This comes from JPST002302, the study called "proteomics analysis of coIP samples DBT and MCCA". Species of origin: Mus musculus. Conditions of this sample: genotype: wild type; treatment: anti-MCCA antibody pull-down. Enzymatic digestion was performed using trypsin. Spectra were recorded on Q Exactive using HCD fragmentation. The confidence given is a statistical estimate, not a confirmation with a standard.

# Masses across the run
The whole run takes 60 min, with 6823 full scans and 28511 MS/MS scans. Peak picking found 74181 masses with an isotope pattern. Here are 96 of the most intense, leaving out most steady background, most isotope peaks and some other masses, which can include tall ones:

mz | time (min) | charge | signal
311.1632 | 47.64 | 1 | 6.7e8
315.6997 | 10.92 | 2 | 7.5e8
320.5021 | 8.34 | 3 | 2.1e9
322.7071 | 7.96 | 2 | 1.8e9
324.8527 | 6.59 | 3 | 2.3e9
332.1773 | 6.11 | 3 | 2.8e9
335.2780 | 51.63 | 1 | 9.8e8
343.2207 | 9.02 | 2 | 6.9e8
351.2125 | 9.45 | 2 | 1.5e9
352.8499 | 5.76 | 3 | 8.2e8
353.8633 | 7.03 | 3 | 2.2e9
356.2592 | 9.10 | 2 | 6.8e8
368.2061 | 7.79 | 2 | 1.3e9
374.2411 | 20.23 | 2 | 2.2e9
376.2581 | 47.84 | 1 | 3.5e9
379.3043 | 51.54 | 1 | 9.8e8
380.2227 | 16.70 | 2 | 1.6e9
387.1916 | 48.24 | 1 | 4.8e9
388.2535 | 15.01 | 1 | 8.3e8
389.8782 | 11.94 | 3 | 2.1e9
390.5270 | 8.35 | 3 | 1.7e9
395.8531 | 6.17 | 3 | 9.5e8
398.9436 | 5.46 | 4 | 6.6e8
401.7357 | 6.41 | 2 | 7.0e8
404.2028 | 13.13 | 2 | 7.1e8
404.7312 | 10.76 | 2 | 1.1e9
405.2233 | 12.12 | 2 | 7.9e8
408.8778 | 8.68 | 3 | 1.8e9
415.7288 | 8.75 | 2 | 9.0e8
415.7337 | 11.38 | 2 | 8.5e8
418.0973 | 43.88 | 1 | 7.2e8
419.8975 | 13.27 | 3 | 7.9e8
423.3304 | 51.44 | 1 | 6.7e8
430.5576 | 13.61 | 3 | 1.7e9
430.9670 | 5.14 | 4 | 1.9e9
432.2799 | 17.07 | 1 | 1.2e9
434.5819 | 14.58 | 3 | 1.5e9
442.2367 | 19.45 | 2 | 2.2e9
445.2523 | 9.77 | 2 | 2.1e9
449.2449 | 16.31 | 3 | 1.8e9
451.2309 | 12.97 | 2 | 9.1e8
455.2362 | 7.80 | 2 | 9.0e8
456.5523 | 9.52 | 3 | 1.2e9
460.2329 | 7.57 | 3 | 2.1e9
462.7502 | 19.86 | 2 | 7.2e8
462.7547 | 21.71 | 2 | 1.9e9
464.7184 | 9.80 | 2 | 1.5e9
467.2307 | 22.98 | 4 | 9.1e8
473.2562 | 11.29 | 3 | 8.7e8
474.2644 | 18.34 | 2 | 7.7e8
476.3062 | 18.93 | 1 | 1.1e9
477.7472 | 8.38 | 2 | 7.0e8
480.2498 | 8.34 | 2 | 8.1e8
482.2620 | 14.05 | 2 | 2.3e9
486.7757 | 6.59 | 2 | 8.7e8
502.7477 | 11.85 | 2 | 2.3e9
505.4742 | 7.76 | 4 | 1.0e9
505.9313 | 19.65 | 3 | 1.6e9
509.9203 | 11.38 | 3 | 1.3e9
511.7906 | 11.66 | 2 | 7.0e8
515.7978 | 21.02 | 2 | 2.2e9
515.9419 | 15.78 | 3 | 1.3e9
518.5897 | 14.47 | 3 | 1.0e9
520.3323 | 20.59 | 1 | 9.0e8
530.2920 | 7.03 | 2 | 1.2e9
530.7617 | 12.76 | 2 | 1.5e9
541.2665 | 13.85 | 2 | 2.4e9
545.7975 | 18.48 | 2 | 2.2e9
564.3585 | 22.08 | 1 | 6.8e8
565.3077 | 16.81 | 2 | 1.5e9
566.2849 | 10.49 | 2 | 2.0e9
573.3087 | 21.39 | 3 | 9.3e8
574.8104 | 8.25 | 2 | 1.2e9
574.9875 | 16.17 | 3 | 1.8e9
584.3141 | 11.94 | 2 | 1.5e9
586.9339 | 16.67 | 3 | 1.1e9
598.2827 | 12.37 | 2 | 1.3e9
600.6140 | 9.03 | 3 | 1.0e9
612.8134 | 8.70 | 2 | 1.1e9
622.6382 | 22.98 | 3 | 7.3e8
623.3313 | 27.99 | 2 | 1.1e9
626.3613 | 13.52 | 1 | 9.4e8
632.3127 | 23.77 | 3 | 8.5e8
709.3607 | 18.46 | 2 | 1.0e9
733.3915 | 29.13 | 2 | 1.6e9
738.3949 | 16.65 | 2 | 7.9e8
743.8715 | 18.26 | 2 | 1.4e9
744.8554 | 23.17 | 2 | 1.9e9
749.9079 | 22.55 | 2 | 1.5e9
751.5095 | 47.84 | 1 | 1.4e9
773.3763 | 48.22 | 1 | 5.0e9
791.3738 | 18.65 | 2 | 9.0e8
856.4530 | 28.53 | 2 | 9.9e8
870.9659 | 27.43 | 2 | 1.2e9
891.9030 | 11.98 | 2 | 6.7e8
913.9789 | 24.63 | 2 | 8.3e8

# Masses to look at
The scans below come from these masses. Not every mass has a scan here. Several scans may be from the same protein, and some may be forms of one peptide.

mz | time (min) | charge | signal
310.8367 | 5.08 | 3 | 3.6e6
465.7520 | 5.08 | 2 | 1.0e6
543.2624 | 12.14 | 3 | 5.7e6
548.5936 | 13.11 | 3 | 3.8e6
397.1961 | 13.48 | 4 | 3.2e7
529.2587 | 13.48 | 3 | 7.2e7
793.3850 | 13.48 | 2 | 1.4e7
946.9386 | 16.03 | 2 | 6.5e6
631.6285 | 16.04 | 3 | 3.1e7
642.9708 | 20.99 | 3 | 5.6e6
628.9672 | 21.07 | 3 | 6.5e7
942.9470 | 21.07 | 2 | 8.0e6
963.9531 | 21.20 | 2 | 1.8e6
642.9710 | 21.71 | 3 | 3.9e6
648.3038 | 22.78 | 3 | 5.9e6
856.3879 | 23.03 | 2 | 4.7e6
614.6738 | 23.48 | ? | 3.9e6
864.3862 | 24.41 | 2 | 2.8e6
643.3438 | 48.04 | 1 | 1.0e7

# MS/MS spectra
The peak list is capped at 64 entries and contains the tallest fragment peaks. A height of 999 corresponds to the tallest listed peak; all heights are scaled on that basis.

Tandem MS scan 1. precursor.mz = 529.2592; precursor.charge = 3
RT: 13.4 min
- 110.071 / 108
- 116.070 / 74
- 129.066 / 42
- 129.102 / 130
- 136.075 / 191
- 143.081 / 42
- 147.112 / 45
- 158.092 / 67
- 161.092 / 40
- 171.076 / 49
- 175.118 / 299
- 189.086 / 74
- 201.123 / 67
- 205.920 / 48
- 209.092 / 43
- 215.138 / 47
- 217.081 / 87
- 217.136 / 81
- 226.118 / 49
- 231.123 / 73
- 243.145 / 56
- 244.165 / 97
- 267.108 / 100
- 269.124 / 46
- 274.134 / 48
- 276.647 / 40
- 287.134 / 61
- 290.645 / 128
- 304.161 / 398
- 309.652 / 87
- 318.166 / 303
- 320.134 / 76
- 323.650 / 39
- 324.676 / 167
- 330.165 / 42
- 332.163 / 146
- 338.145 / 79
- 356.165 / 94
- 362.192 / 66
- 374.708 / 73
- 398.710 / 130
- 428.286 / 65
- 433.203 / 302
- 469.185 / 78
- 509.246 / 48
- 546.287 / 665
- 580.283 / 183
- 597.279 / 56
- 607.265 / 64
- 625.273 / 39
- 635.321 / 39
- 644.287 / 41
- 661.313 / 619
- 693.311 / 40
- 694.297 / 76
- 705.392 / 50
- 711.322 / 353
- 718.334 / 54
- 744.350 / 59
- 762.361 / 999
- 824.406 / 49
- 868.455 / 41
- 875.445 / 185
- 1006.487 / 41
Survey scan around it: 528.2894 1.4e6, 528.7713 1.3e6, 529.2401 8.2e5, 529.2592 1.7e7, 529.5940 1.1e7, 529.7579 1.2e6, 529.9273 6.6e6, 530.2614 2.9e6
Fragment annotation:
y1	175.118
y2	304.161
y3	433.203
y4	546.287
y5	661.313
y6	762.361
y7	875.445
y8	1006.487
b2	243.145
b4	509.246
b5	580.283
b5(2+)	290.645
b6	711.322
b6(2+)	356.165
b7	824.406
y1-NH3	158.092
y2-NH3	287.134
y5-NH3	644.287
y6-H2O	744.350
b2-NH3	226.118
b3-H2O	362.192
b6-H2O	693.311
b6-NH3	694.297
int. TD-CO	189.086
int. IT	215.138
int. TD	217.081
int. HE	267.108
int. HEA-H2O	320.134
int. ITD	330.165
int. HEA	338.145
int. HEAM	469.185
Imm-H	110.071
Top hit: NKHEAMITDLEER
How sure: confident

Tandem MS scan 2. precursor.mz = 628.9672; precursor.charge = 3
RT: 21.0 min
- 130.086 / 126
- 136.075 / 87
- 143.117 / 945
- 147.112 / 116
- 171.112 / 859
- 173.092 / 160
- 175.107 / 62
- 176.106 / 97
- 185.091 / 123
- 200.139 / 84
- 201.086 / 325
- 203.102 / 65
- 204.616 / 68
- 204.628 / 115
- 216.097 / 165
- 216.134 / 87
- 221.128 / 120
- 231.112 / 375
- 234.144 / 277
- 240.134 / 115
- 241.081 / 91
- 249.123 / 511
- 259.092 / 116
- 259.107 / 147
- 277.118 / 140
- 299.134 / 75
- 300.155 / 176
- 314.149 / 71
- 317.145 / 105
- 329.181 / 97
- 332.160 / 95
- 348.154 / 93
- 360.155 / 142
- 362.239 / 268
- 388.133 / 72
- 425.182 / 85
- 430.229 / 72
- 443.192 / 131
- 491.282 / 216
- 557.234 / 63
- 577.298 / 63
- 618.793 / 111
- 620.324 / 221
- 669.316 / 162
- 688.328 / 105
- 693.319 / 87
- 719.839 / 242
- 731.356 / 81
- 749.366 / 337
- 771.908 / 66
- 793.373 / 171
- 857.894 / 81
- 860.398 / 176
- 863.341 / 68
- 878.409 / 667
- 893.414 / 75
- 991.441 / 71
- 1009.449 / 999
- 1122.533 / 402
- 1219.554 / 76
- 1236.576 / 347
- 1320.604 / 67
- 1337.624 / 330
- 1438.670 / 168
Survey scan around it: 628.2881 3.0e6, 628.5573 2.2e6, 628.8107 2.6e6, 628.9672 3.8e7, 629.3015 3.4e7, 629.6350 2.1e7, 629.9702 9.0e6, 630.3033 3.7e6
Fragment annotation:
y1	147.112
y2	234.144
y3	362.239
y4	491.282
y5	620.324
y6	749.366
y7	878.409
y8	1009.449
y9	1122.533
y10	1236.576
y10(2+)	618.793
y11	1337.624
y11(2+)	669.316
y12	1438.670
y12(2+)	719.839
y13(2+)	793.373
y14(2+)	857.894
y15(2+)	893.414
b2	171.112
b3	300.155
y1-NH3	130.086
y2-H2O	216.134
y6-H2O	731.356
y7-H2O	860.398
y8-H2O	991.441
y10-NH3	1219.554
y11-NH3	1320.604
a2	143.117
int. AE-CO	173.092
int. TT-CO	175.107
int. TT-H2O	185.091
int. AE	201.086
int. TT	203.102
int. TN	216.097
int. FT-CO	221.128
int. FT-H2O	231.112
int. EE-H2O	241.081
int. FT	249.123
int. EE	259.092
int. EF-H2O	259.107
int. EF	277.118
int. TTN-H2O	299.134
int. TTN	317.145
int. TNL	329.181
int. AEF	348.154
int. EEE	388.133
int. TTNL	430.229
Top hit: VAEFTTNLMEEEEKSK
How sure: confident

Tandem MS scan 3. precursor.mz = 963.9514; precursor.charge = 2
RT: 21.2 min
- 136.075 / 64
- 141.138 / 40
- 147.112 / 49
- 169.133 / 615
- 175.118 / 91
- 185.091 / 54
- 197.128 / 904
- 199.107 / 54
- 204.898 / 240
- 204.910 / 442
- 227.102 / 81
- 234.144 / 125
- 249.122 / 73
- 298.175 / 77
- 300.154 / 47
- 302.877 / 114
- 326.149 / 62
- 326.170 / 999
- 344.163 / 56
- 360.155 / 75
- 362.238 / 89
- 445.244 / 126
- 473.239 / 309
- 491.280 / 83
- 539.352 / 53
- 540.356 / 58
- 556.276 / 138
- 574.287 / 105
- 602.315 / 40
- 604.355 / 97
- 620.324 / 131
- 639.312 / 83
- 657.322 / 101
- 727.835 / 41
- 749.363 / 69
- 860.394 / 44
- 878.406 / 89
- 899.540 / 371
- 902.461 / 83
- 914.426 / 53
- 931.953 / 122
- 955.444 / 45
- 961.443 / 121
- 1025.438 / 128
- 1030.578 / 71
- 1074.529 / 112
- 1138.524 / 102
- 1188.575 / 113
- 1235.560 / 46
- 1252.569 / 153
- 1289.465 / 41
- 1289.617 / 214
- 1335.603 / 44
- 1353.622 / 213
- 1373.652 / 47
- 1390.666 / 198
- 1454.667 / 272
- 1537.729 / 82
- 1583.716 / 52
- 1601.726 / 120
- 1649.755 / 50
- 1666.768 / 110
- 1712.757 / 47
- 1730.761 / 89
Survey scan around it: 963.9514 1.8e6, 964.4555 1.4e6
Against scan 2, this peptide measures about 42.01 Da heavier. The peaks in common include that scan's y1, y2, y3, y4, y5, y6 and y7.
Fragment annotation:
y1	147.112
y2	234.144
y3	362.238
y4	491.280
y5	620.324
y6	749.363
y7	878.406
y8	1025.438
y9	1138.524
y10	1252.569
y11	1353.622
y12	1454.667
y12(2+)	727.835
y13	1601.726
y14	1730.761
b2	197.128
b3	326.170
b4	473.239
b5	574.287
b8	902.461
y5-H2O	602.315
y7-H2O	860.394
y8-CH4SO	961.443
y9-CH4SO	1074.529
y10-CH4SO	1188.575
y11-CH4SO	1289.617
y11-H2O	1335.603
y12-CH4SO	1390.666
y13-CH4SO	1537.729
y13-H2O	1583.716
y14-CH4SO	1666.768
y14-H2O	1712.757
b5-H2O	556.276
b6-H2O	657.322
a2	169.133
a3	298.175
a4	445.244
prec-CH4SO(2+)	931.953
prec-NH3(2+)	955.444
int. FT	249.122
Top hit: (+26.02)-VAEFTTNLM(+15.99)EEEEKSK
How sure: leaning

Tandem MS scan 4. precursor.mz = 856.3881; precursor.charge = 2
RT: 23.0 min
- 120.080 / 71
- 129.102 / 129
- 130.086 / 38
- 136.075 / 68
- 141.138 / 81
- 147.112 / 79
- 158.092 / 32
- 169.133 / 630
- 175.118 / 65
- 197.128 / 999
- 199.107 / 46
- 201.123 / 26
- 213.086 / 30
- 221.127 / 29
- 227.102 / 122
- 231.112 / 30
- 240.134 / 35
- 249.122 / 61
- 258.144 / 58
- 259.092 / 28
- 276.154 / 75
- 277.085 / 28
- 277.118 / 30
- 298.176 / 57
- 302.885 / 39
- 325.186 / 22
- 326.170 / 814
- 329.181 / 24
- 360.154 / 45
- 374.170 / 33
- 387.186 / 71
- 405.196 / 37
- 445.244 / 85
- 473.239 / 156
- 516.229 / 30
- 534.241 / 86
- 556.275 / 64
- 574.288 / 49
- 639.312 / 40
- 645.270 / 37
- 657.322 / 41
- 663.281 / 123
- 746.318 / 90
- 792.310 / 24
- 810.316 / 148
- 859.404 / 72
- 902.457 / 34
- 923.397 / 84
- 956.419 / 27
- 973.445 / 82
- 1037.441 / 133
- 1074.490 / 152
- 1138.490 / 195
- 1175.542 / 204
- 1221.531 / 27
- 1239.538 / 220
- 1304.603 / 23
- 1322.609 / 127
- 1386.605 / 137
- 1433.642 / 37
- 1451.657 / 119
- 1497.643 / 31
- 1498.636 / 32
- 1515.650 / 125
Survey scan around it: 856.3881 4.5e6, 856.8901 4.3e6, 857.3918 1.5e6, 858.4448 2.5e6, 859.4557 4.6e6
Fragment annotation:
y1	147.112
y2	276.154
y3	405.196
y4	534.241
y5	663.281
y6	810.316
y7	923.397
y8	1037.441
y9	1138.490
y10	1239.538
y11	1386.605
y12	1515.650
b2	197.128
b3	326.170
b4	473.239
b5	574.288
b8	902.457
y1-H2O	129.102
y1-NH3	130.086
y2-H2O	258.144
y3-H2O	387.186
y4-H2O	516.229
y5-H2O	645.270
y6-CH4SO	746.318
y6-H2O	792.310
y7-CH4SO	859.404
y8-CH4SO	973.445
y9-CH4SO	1074.490
y10-CH4SO	1175.542
y10-H2O	1221.531
y11-CH4SO	1322.609
y12-CH4SO	1451.657
y12-H2O	1497.643
b5-H2O	556.275
b6-H2O	657.322
a2	169.133
a3	298.176
a4	445.244
int. FT-CO	221.127
int. FT-H2O	231.112
int. FT	249.122
int. EE	259.092
int. M(+15.99)E	277.085
int. EF	277.118
int. TNL	329.181
Imm-F	120.080
y12-H2O M+1	1498.636
Top hit: (+26.02)-VAEFTTNLM(+15.99)EEEEK
How sure: leaning

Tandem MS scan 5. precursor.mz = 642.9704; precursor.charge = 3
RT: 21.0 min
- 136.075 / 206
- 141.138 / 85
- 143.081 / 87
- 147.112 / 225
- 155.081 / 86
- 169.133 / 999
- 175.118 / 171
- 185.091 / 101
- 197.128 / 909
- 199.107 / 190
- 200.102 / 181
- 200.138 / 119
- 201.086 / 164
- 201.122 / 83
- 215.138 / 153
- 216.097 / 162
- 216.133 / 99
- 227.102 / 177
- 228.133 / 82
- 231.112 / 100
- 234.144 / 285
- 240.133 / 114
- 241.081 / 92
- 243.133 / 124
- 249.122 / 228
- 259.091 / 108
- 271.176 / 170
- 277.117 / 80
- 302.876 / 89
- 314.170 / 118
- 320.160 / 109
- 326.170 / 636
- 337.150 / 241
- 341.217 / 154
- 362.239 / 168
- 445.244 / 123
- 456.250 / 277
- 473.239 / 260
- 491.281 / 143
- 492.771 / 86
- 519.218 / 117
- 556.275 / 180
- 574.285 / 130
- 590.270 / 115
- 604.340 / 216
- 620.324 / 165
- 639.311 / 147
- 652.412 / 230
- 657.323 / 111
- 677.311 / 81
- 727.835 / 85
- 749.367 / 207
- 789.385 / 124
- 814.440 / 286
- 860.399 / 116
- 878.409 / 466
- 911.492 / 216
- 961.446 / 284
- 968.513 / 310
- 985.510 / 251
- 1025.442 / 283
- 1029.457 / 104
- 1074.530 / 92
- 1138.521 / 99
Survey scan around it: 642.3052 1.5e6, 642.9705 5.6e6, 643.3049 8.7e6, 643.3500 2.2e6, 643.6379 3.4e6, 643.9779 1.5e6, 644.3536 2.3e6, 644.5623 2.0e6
Relative to scan 2, the neutral mass is about 42.01 Da heavier. Shared peaks include that scan's y1, y2, y3, y4, y5, y6 and y7.
Fragment annotation:
y1	147.112
y2	234.144
y3	362.239
y4	491.281
y5	620.324
y6	749.367
y7	878.409
y8	1025.442
y9	1138.521
y11(2+)	677.311
y12(2+)	727.835
b2	197.128
b3	326.170
b4	473.239
b5	574.285
y2-H2O	216.133
y7-H2O	860.399
y8-CH4SO	961.446
y9-CH4SO	1074.530
b5-H2O	556.275
b6-H2O	657.323
a2	169.133
a4	445.244
int. NL-CO	200.138
int. AE	201.086
int. TN	216.097
int. NL	228.133
int. FT-H2O	231.112
int. EE-H2O	241.081
int. FT	249.122
int. EE	259.091
int. EF	277.117
Top hit: (+26.02)-VAEFTTNLM(+15.99)EEEEKSK
How sure: fairly confident

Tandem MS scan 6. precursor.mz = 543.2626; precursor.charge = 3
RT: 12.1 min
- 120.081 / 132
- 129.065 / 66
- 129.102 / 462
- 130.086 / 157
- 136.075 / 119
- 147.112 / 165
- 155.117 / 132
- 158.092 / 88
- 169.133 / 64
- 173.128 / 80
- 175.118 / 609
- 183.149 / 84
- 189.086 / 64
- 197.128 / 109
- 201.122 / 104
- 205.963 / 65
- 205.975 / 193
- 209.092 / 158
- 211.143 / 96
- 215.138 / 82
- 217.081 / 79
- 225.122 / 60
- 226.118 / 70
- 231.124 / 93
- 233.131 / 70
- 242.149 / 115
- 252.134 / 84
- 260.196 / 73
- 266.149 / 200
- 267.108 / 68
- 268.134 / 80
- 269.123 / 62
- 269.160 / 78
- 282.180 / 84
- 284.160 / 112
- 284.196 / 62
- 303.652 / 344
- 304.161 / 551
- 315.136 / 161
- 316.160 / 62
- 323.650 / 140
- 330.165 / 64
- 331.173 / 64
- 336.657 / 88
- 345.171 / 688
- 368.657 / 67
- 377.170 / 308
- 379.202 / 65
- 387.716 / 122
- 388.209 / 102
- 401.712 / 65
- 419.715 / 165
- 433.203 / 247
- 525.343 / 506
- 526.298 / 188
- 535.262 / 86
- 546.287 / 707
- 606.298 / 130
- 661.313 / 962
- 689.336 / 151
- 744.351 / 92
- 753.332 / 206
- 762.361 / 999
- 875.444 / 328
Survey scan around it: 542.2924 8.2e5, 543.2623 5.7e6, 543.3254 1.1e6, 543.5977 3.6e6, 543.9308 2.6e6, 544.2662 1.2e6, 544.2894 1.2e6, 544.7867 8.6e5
Relative to scan 1, this peptide measures about 42.01 Da heavier. Recurring here: that scan's y1, y2, y3, y4, y5, y6 and y7. Moved by the same mass, divided by the ion's charge: that scan's b6 to 753.332, b6(2+) to 377.170.
Fragment annotation:
y1	175.118
y2	304.161
y3	433.203
y4	546.287
y5	661.313
y6	762.361
y7	875.444
b2	269.160
b4	535.262
b4(2+)	268.134
b5	606.298
b5(2+)	303.652
b6	753.332
b6(2+)	377.170
y1-NH3	158.092
b2-NH3	252.134
b3-H2O	388.209
b6-CH4SO	689.336
b6-NH3(2+)	368.657
int. TD-CO	189.086
int. IT-H2O	197.128
int. IT	215.138
int. TD	217.081
int. HE	267.108
int. ITD	330.165
Top hit: (+26.02)-NKHEAM(+15.99)ITDLEER
How sure: fairly confident

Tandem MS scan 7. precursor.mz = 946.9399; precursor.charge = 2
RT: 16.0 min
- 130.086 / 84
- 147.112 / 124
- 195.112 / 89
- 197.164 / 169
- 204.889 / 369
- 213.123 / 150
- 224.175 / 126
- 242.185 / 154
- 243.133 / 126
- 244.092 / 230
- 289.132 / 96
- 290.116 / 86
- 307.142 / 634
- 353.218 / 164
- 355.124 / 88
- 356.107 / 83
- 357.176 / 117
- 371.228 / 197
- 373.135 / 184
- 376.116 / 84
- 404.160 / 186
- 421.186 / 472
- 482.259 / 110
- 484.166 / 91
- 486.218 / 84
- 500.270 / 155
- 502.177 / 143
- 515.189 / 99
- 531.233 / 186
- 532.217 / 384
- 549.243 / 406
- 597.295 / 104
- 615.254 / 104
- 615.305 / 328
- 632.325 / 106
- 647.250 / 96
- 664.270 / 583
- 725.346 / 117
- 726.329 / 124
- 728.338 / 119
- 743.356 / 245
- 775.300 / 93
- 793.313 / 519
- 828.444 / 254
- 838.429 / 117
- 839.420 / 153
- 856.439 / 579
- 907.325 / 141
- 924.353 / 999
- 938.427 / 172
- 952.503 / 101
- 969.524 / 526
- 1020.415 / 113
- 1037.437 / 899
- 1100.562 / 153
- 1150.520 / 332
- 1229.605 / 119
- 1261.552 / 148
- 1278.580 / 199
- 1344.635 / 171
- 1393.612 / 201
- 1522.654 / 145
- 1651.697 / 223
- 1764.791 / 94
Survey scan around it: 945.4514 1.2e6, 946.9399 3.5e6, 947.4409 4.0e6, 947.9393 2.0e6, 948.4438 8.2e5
Fragment annotation:
y1	147.112
y2	307.142
y3	421.186
y4	549.243
y5	664.270
y6	793.313
y7	924.353
y8	1037.437
y9	1150.520
y10	1278.580
y11	1393.612
y12	1522.654
y13	1651.697
b2	242.185
b3	371.228
b4	500.270
b6	743.356
b7	856.439
b8	969.524
b9	1100.562
b10	1229.605
b11	1344.635
y1-NH3	130.086
y2-H2O	289.132
y2-NH3	290.116
y3-NH3	404.160
y4-H2O	531.233
y4-NH3	532.217
y5-NH3	647.250
y6-H2O	775.300
y7-NH3	907.325
y8-NH3	1020.415
y10-NH3	1261.552
b2-H2O	224.175
b3-H2O	353.218
b4-H2O	482.259
b6-H2O	725.346
b6-NH3	726.329
b7-H2O	838.429
b7-NH3	839.420
b8-NH3	952.503
b12-NH3(2+)	728.338
a7	828.444
prec-NH3(2+)	938.427
int. LE	243.133
int. DQ	244.092
int. EDQ-H2O	355.124
int. DQI	357.176
int. EDQ	373.135
int. MED	376.116
int. EDQI	486.218
int. EEDQ	502.177
Top hit: KLEEDQIIMEDQNC(+57.02)K
How sure: confident

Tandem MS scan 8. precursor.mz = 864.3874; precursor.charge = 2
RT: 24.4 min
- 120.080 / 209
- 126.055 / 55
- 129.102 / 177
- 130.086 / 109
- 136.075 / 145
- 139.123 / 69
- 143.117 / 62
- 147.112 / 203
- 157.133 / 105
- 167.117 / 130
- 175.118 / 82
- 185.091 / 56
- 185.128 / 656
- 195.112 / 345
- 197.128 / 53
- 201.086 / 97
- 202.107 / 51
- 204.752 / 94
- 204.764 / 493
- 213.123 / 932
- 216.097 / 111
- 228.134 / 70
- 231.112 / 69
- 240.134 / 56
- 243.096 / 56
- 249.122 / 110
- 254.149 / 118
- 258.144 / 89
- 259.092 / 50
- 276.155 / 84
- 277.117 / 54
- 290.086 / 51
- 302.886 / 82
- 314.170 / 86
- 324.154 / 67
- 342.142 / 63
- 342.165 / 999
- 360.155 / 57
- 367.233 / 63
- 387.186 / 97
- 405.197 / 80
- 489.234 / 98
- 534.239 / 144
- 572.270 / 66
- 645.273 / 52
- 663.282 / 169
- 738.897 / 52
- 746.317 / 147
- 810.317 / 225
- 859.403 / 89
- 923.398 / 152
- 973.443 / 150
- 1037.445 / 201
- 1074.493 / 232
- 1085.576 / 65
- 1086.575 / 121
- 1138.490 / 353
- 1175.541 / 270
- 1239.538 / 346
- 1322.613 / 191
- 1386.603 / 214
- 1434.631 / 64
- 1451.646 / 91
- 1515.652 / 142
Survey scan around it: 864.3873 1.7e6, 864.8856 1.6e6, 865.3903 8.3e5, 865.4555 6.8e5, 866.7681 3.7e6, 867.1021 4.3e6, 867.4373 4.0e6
Fragment annotation:
y1	147.112
y2	276.155
y3	405.197
y4	534.239
y5	663.282
y6	810.317
y7	923.398
y8	1037.445
y9	1138.490
y10	1239.538
y11	1386.603
y12	1515.652
b2	213.123
b3	342.165
b4	489.234
y1-H2O	129.102
y1-NH3	130.086
y2-H2O	258.144
y3-H2O	387.186
y5-H2O	645.273
y6-CH4SO	746.317
y7-CH4SO	859.403
y8-CH4SO	973.443
y9-CH4SO	1074.493
y10-CH4SO	1175.541
y11-CH4SO	1322.613
y12-CH4SO	1451.646
b2-H2O	195.112
b3-H2O	324.154
b5-H2O	572.270
a2	185.128
a3	314.170
int. AE	201.086
int. TN	216.097
int. NL	228.134
int. FT-H2O	231.112
int. FT	249.122
int. EE	259.092
int. EF	277.117
Imm-F	120.080
Top hit: (+42.01)-VAEFTTNLM(+15.99)EEEEK
How sure: leaning

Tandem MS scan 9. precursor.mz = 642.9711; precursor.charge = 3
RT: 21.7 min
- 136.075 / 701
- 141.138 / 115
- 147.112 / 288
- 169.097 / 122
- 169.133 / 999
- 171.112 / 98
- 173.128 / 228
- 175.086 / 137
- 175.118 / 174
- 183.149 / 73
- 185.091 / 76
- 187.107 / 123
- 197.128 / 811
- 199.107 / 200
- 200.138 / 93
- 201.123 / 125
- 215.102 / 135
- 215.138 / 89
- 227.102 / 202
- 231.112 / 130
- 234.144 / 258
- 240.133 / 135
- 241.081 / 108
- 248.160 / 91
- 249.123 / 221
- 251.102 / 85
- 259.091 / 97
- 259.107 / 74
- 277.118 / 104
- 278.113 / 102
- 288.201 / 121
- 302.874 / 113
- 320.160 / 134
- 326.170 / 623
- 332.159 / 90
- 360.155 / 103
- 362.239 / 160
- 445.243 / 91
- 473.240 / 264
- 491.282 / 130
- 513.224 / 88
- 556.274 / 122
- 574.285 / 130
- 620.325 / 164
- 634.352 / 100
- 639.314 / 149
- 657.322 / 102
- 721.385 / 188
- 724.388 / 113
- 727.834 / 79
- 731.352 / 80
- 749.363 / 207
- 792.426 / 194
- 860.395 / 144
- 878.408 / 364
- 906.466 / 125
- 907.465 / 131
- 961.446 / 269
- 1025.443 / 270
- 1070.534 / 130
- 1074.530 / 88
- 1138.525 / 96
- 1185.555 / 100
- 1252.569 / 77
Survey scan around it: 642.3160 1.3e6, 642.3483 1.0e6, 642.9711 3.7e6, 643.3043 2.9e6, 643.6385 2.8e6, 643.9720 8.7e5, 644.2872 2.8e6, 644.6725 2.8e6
Same precursor as scan 5. Recurring here: that scan's y3, y4, y5, y6, y7, y8, y9 and y12(2+).
Fragment annotation:
y1	147.112
y2	234.144
y3	362.239
y4	491.282
y5	620.325
y6	749.363
y7	878.408
y8	1025.443
y8(2+)	513.224
y9	1138.525
y10	1252.569
y12(2+)	727.834
b2	197.128
b3	326.170
b4	473.240
b5	574.285
y6-H2O	731.352
y7-H2O	860.395
y8-CH4SO	961.446
y9-CH4SO	1074.530
b5-H2O	556.274
b6-H2O	657.322
a2	169.133
a4	445.243
int. FT-H2O	231.112
int. EE-H2O	241.081
int. FT	249.123
int. EE	259.091
int. EF-H2O	259.107
int. EF	277.118
Top hit: (+26.02)-VAEFTTNLM(+15.99)EEEEKSK
How sure: fairly confident

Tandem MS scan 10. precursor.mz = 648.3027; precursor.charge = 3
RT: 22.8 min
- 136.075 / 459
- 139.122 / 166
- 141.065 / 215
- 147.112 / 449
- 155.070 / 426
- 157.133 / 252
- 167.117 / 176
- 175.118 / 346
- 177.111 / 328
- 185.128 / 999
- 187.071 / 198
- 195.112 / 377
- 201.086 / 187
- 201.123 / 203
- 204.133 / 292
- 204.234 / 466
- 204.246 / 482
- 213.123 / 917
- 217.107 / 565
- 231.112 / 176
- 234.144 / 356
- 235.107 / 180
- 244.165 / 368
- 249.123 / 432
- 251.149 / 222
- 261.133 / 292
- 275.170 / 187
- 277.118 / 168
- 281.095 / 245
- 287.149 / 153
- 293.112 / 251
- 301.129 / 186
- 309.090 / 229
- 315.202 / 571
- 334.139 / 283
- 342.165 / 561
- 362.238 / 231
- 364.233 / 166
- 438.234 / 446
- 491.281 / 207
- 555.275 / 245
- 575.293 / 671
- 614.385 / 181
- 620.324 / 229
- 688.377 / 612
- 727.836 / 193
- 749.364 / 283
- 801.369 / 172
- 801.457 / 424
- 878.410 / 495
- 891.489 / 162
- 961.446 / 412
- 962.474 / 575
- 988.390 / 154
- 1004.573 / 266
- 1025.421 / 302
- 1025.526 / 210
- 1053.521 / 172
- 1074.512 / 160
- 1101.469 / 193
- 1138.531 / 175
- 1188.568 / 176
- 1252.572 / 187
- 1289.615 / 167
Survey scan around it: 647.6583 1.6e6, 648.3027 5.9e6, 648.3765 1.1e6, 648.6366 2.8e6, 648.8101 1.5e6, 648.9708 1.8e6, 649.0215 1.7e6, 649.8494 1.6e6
Compared with scan 9, the neutral mass is about 15.99 Da heavier. The peaks in common include scan 9's y3, y4, y5, y6, y7, y9, y10 and y12(2+). Shifted by that mass: that scan's b2 to 213.123, b3 to 342.165.
Fragment annotation:
y1	147.112
y2	234.144
y3	362.238
y4	491.281
y5	620.324
y6	749.364
y7	878.410
y9	1138.531
y10	1252.572
y12(2+)	727.836
y13(2+)	801.369
b2	213.123
b3	342.165
y8-CH4SO	961.446
y10-CH4SO	1188.568
y11-CH4SO	1289.615
b2-H2O	195.112
a2	185.128
Top hit: (+42.01)-VAEFTTNLM(+15.99)EEEEKSK
How sure: fairly confident

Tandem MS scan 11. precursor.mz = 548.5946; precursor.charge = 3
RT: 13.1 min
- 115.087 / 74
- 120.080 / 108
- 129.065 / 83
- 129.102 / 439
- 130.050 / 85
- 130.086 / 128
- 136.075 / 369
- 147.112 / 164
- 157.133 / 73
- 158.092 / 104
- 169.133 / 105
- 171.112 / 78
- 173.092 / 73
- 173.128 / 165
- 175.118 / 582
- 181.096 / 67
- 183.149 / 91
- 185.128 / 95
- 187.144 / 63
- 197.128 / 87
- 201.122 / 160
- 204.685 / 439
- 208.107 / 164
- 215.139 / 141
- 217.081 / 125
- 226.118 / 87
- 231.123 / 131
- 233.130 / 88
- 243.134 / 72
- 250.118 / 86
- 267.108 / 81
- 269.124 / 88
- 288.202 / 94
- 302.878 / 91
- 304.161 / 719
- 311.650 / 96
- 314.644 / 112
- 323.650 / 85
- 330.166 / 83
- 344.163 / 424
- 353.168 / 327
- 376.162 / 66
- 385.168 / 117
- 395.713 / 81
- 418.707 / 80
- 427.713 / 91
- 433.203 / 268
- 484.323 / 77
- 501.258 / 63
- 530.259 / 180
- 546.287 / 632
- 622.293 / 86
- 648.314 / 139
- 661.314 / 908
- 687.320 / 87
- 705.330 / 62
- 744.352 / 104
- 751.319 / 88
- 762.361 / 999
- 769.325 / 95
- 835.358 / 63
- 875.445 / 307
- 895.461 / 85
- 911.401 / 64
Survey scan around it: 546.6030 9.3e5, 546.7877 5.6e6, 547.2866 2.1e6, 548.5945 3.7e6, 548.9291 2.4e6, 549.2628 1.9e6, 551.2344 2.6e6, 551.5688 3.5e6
Fragment annotation:
y1	175.118
y2	304.161
y3	433.203
y4	546.287
y5	661.314
y6	762.361
y7	875.445
b5	622.293
b5(2+)	311.650
b6	769.325
b6(2+)	385.168
y1-NH3	158.092
y6-H2O	744.352
b6-CH4SO	705.330
b6-H2O	751.319
b6-H2O(2+)	376.162
int. IT-CO	187.144
int. IT-H2O	197.128
int. IT	215.139
int. TD	217.081
int. LE	243.134
int. HE	267.108
int. ITD	330.166
Top hit: NK(+42.01)HEAM(+15.99)ITDLEER
How sure: doubtful
Lower-ranked matches: (+42.01)-NKHEAM(+15.99)ITDLEER, doubtful
These differ only in where the modification sits.

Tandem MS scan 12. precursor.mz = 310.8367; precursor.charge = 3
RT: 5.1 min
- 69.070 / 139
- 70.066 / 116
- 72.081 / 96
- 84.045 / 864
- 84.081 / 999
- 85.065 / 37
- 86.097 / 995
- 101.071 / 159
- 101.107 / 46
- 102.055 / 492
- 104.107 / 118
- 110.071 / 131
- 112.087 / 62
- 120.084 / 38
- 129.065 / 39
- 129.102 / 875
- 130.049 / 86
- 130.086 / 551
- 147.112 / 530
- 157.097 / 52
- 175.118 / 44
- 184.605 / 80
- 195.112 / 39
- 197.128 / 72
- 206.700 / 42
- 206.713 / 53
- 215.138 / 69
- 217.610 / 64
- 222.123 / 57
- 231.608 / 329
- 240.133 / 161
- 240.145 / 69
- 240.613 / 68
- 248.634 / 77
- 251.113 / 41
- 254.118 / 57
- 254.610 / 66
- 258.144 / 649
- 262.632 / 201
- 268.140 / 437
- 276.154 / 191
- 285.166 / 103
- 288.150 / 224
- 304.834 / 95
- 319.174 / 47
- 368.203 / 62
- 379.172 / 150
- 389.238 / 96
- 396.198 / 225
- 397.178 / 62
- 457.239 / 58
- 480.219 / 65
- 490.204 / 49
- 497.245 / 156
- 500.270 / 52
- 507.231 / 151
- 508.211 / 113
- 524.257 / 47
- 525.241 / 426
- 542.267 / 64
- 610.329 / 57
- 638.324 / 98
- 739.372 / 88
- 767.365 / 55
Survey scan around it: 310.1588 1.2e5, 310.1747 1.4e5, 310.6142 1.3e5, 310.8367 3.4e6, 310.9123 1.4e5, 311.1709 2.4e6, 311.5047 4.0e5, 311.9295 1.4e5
Fragment annotation:
y1	147.112
y2	276.154
y3	389.238
b2	285.166
b4	542.267
y1-H2O	129.102
y1-NH3	130.086
y2-H2O	258.144
y4-H2O	500.270
b2-NH3	268.140
b3-NH3	396.198
b4-H2O	524.257
b4-NH3	525.241
b4-H2O(2+)	262.632
b5-NH3	638.324
b5-H2O(2+)	319.174
b6-NH3	767.365
a1	101.071
prec-H2O(3+)	304.834
Imm-E-H2O	84.045
Imm-K-NH3	84.081
Imm-L/I	86.097
Imm-K	101.107
Imm-E	102.055
Imm-R-NH3	112.087
Top hit: QRQELEK
How sure: confident

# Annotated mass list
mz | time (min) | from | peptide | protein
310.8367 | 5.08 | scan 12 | QRQELEK | Myh9 (or a close relative)
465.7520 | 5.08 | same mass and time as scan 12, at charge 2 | QRQELEK | Myh9 (or a close relative)
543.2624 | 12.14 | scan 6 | (+26.02)-NKHEAM(+15.99)ITDLEER | Myh9
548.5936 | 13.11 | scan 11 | NK(+42.01)HEAM(+15.99)ITDLEER (only a guess) | Myh9, if the peptide is right
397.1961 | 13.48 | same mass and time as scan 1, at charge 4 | NKHEAMITDLEER | Myh9
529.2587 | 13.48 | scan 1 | NKHEAMITDLEER | Myh9
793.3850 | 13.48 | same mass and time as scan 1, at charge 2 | NKHEAMITDLEER | Myh9
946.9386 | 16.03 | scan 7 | KLEEDQIIMEDQNC(+57.02)K | Myh9
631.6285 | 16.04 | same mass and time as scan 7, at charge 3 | KLEEDQIIMEDQNC(+57.02)K | Myh9
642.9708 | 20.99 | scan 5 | (+26.02)-VAEFTTNLM(+15.99)EEEEKSK | Myh9
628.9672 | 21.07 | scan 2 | VAEFTTNLMEEEEKSK | Myh9
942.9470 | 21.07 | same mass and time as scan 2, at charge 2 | VAEFTTNLMEEEEKSK | Myh9
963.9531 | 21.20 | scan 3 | (+26.02)-VAEFTTNLM(+15.99)EEEEKSK (uncertain) | Myh9, if the peptide is right
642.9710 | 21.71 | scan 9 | (+26.02)-VAEFTTNLM(+15.99)EEEEKSK | Myh9
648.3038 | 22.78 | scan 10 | (+42.01)-VAEFTTNLM(+15.99)EEEEKSK | Myh9
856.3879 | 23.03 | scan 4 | (+26.02)-VAEFTTNLM(+15.99)EEEEK (uncertain) | Myh9, if the peptide is right
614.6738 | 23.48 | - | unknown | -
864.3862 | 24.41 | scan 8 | (+42.01)-VAEFTTNLM(+15.99)EEEEK (uncertain) | Myh9, if the peptide is right
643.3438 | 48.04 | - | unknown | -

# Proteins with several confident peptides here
- Scans 1, 2, 5, 6, 7, 9, 10 and 12: 4 peptides of Myosin-9 (Myh9, Q8VDD5). These scans cover residues 975-989, 1001-1016, 1023-1035 and 1042-1048 of its 1960 residues. 1 of the peptides could also come from a close relative. Scans 3, 4, 8 and 11 may belong here too.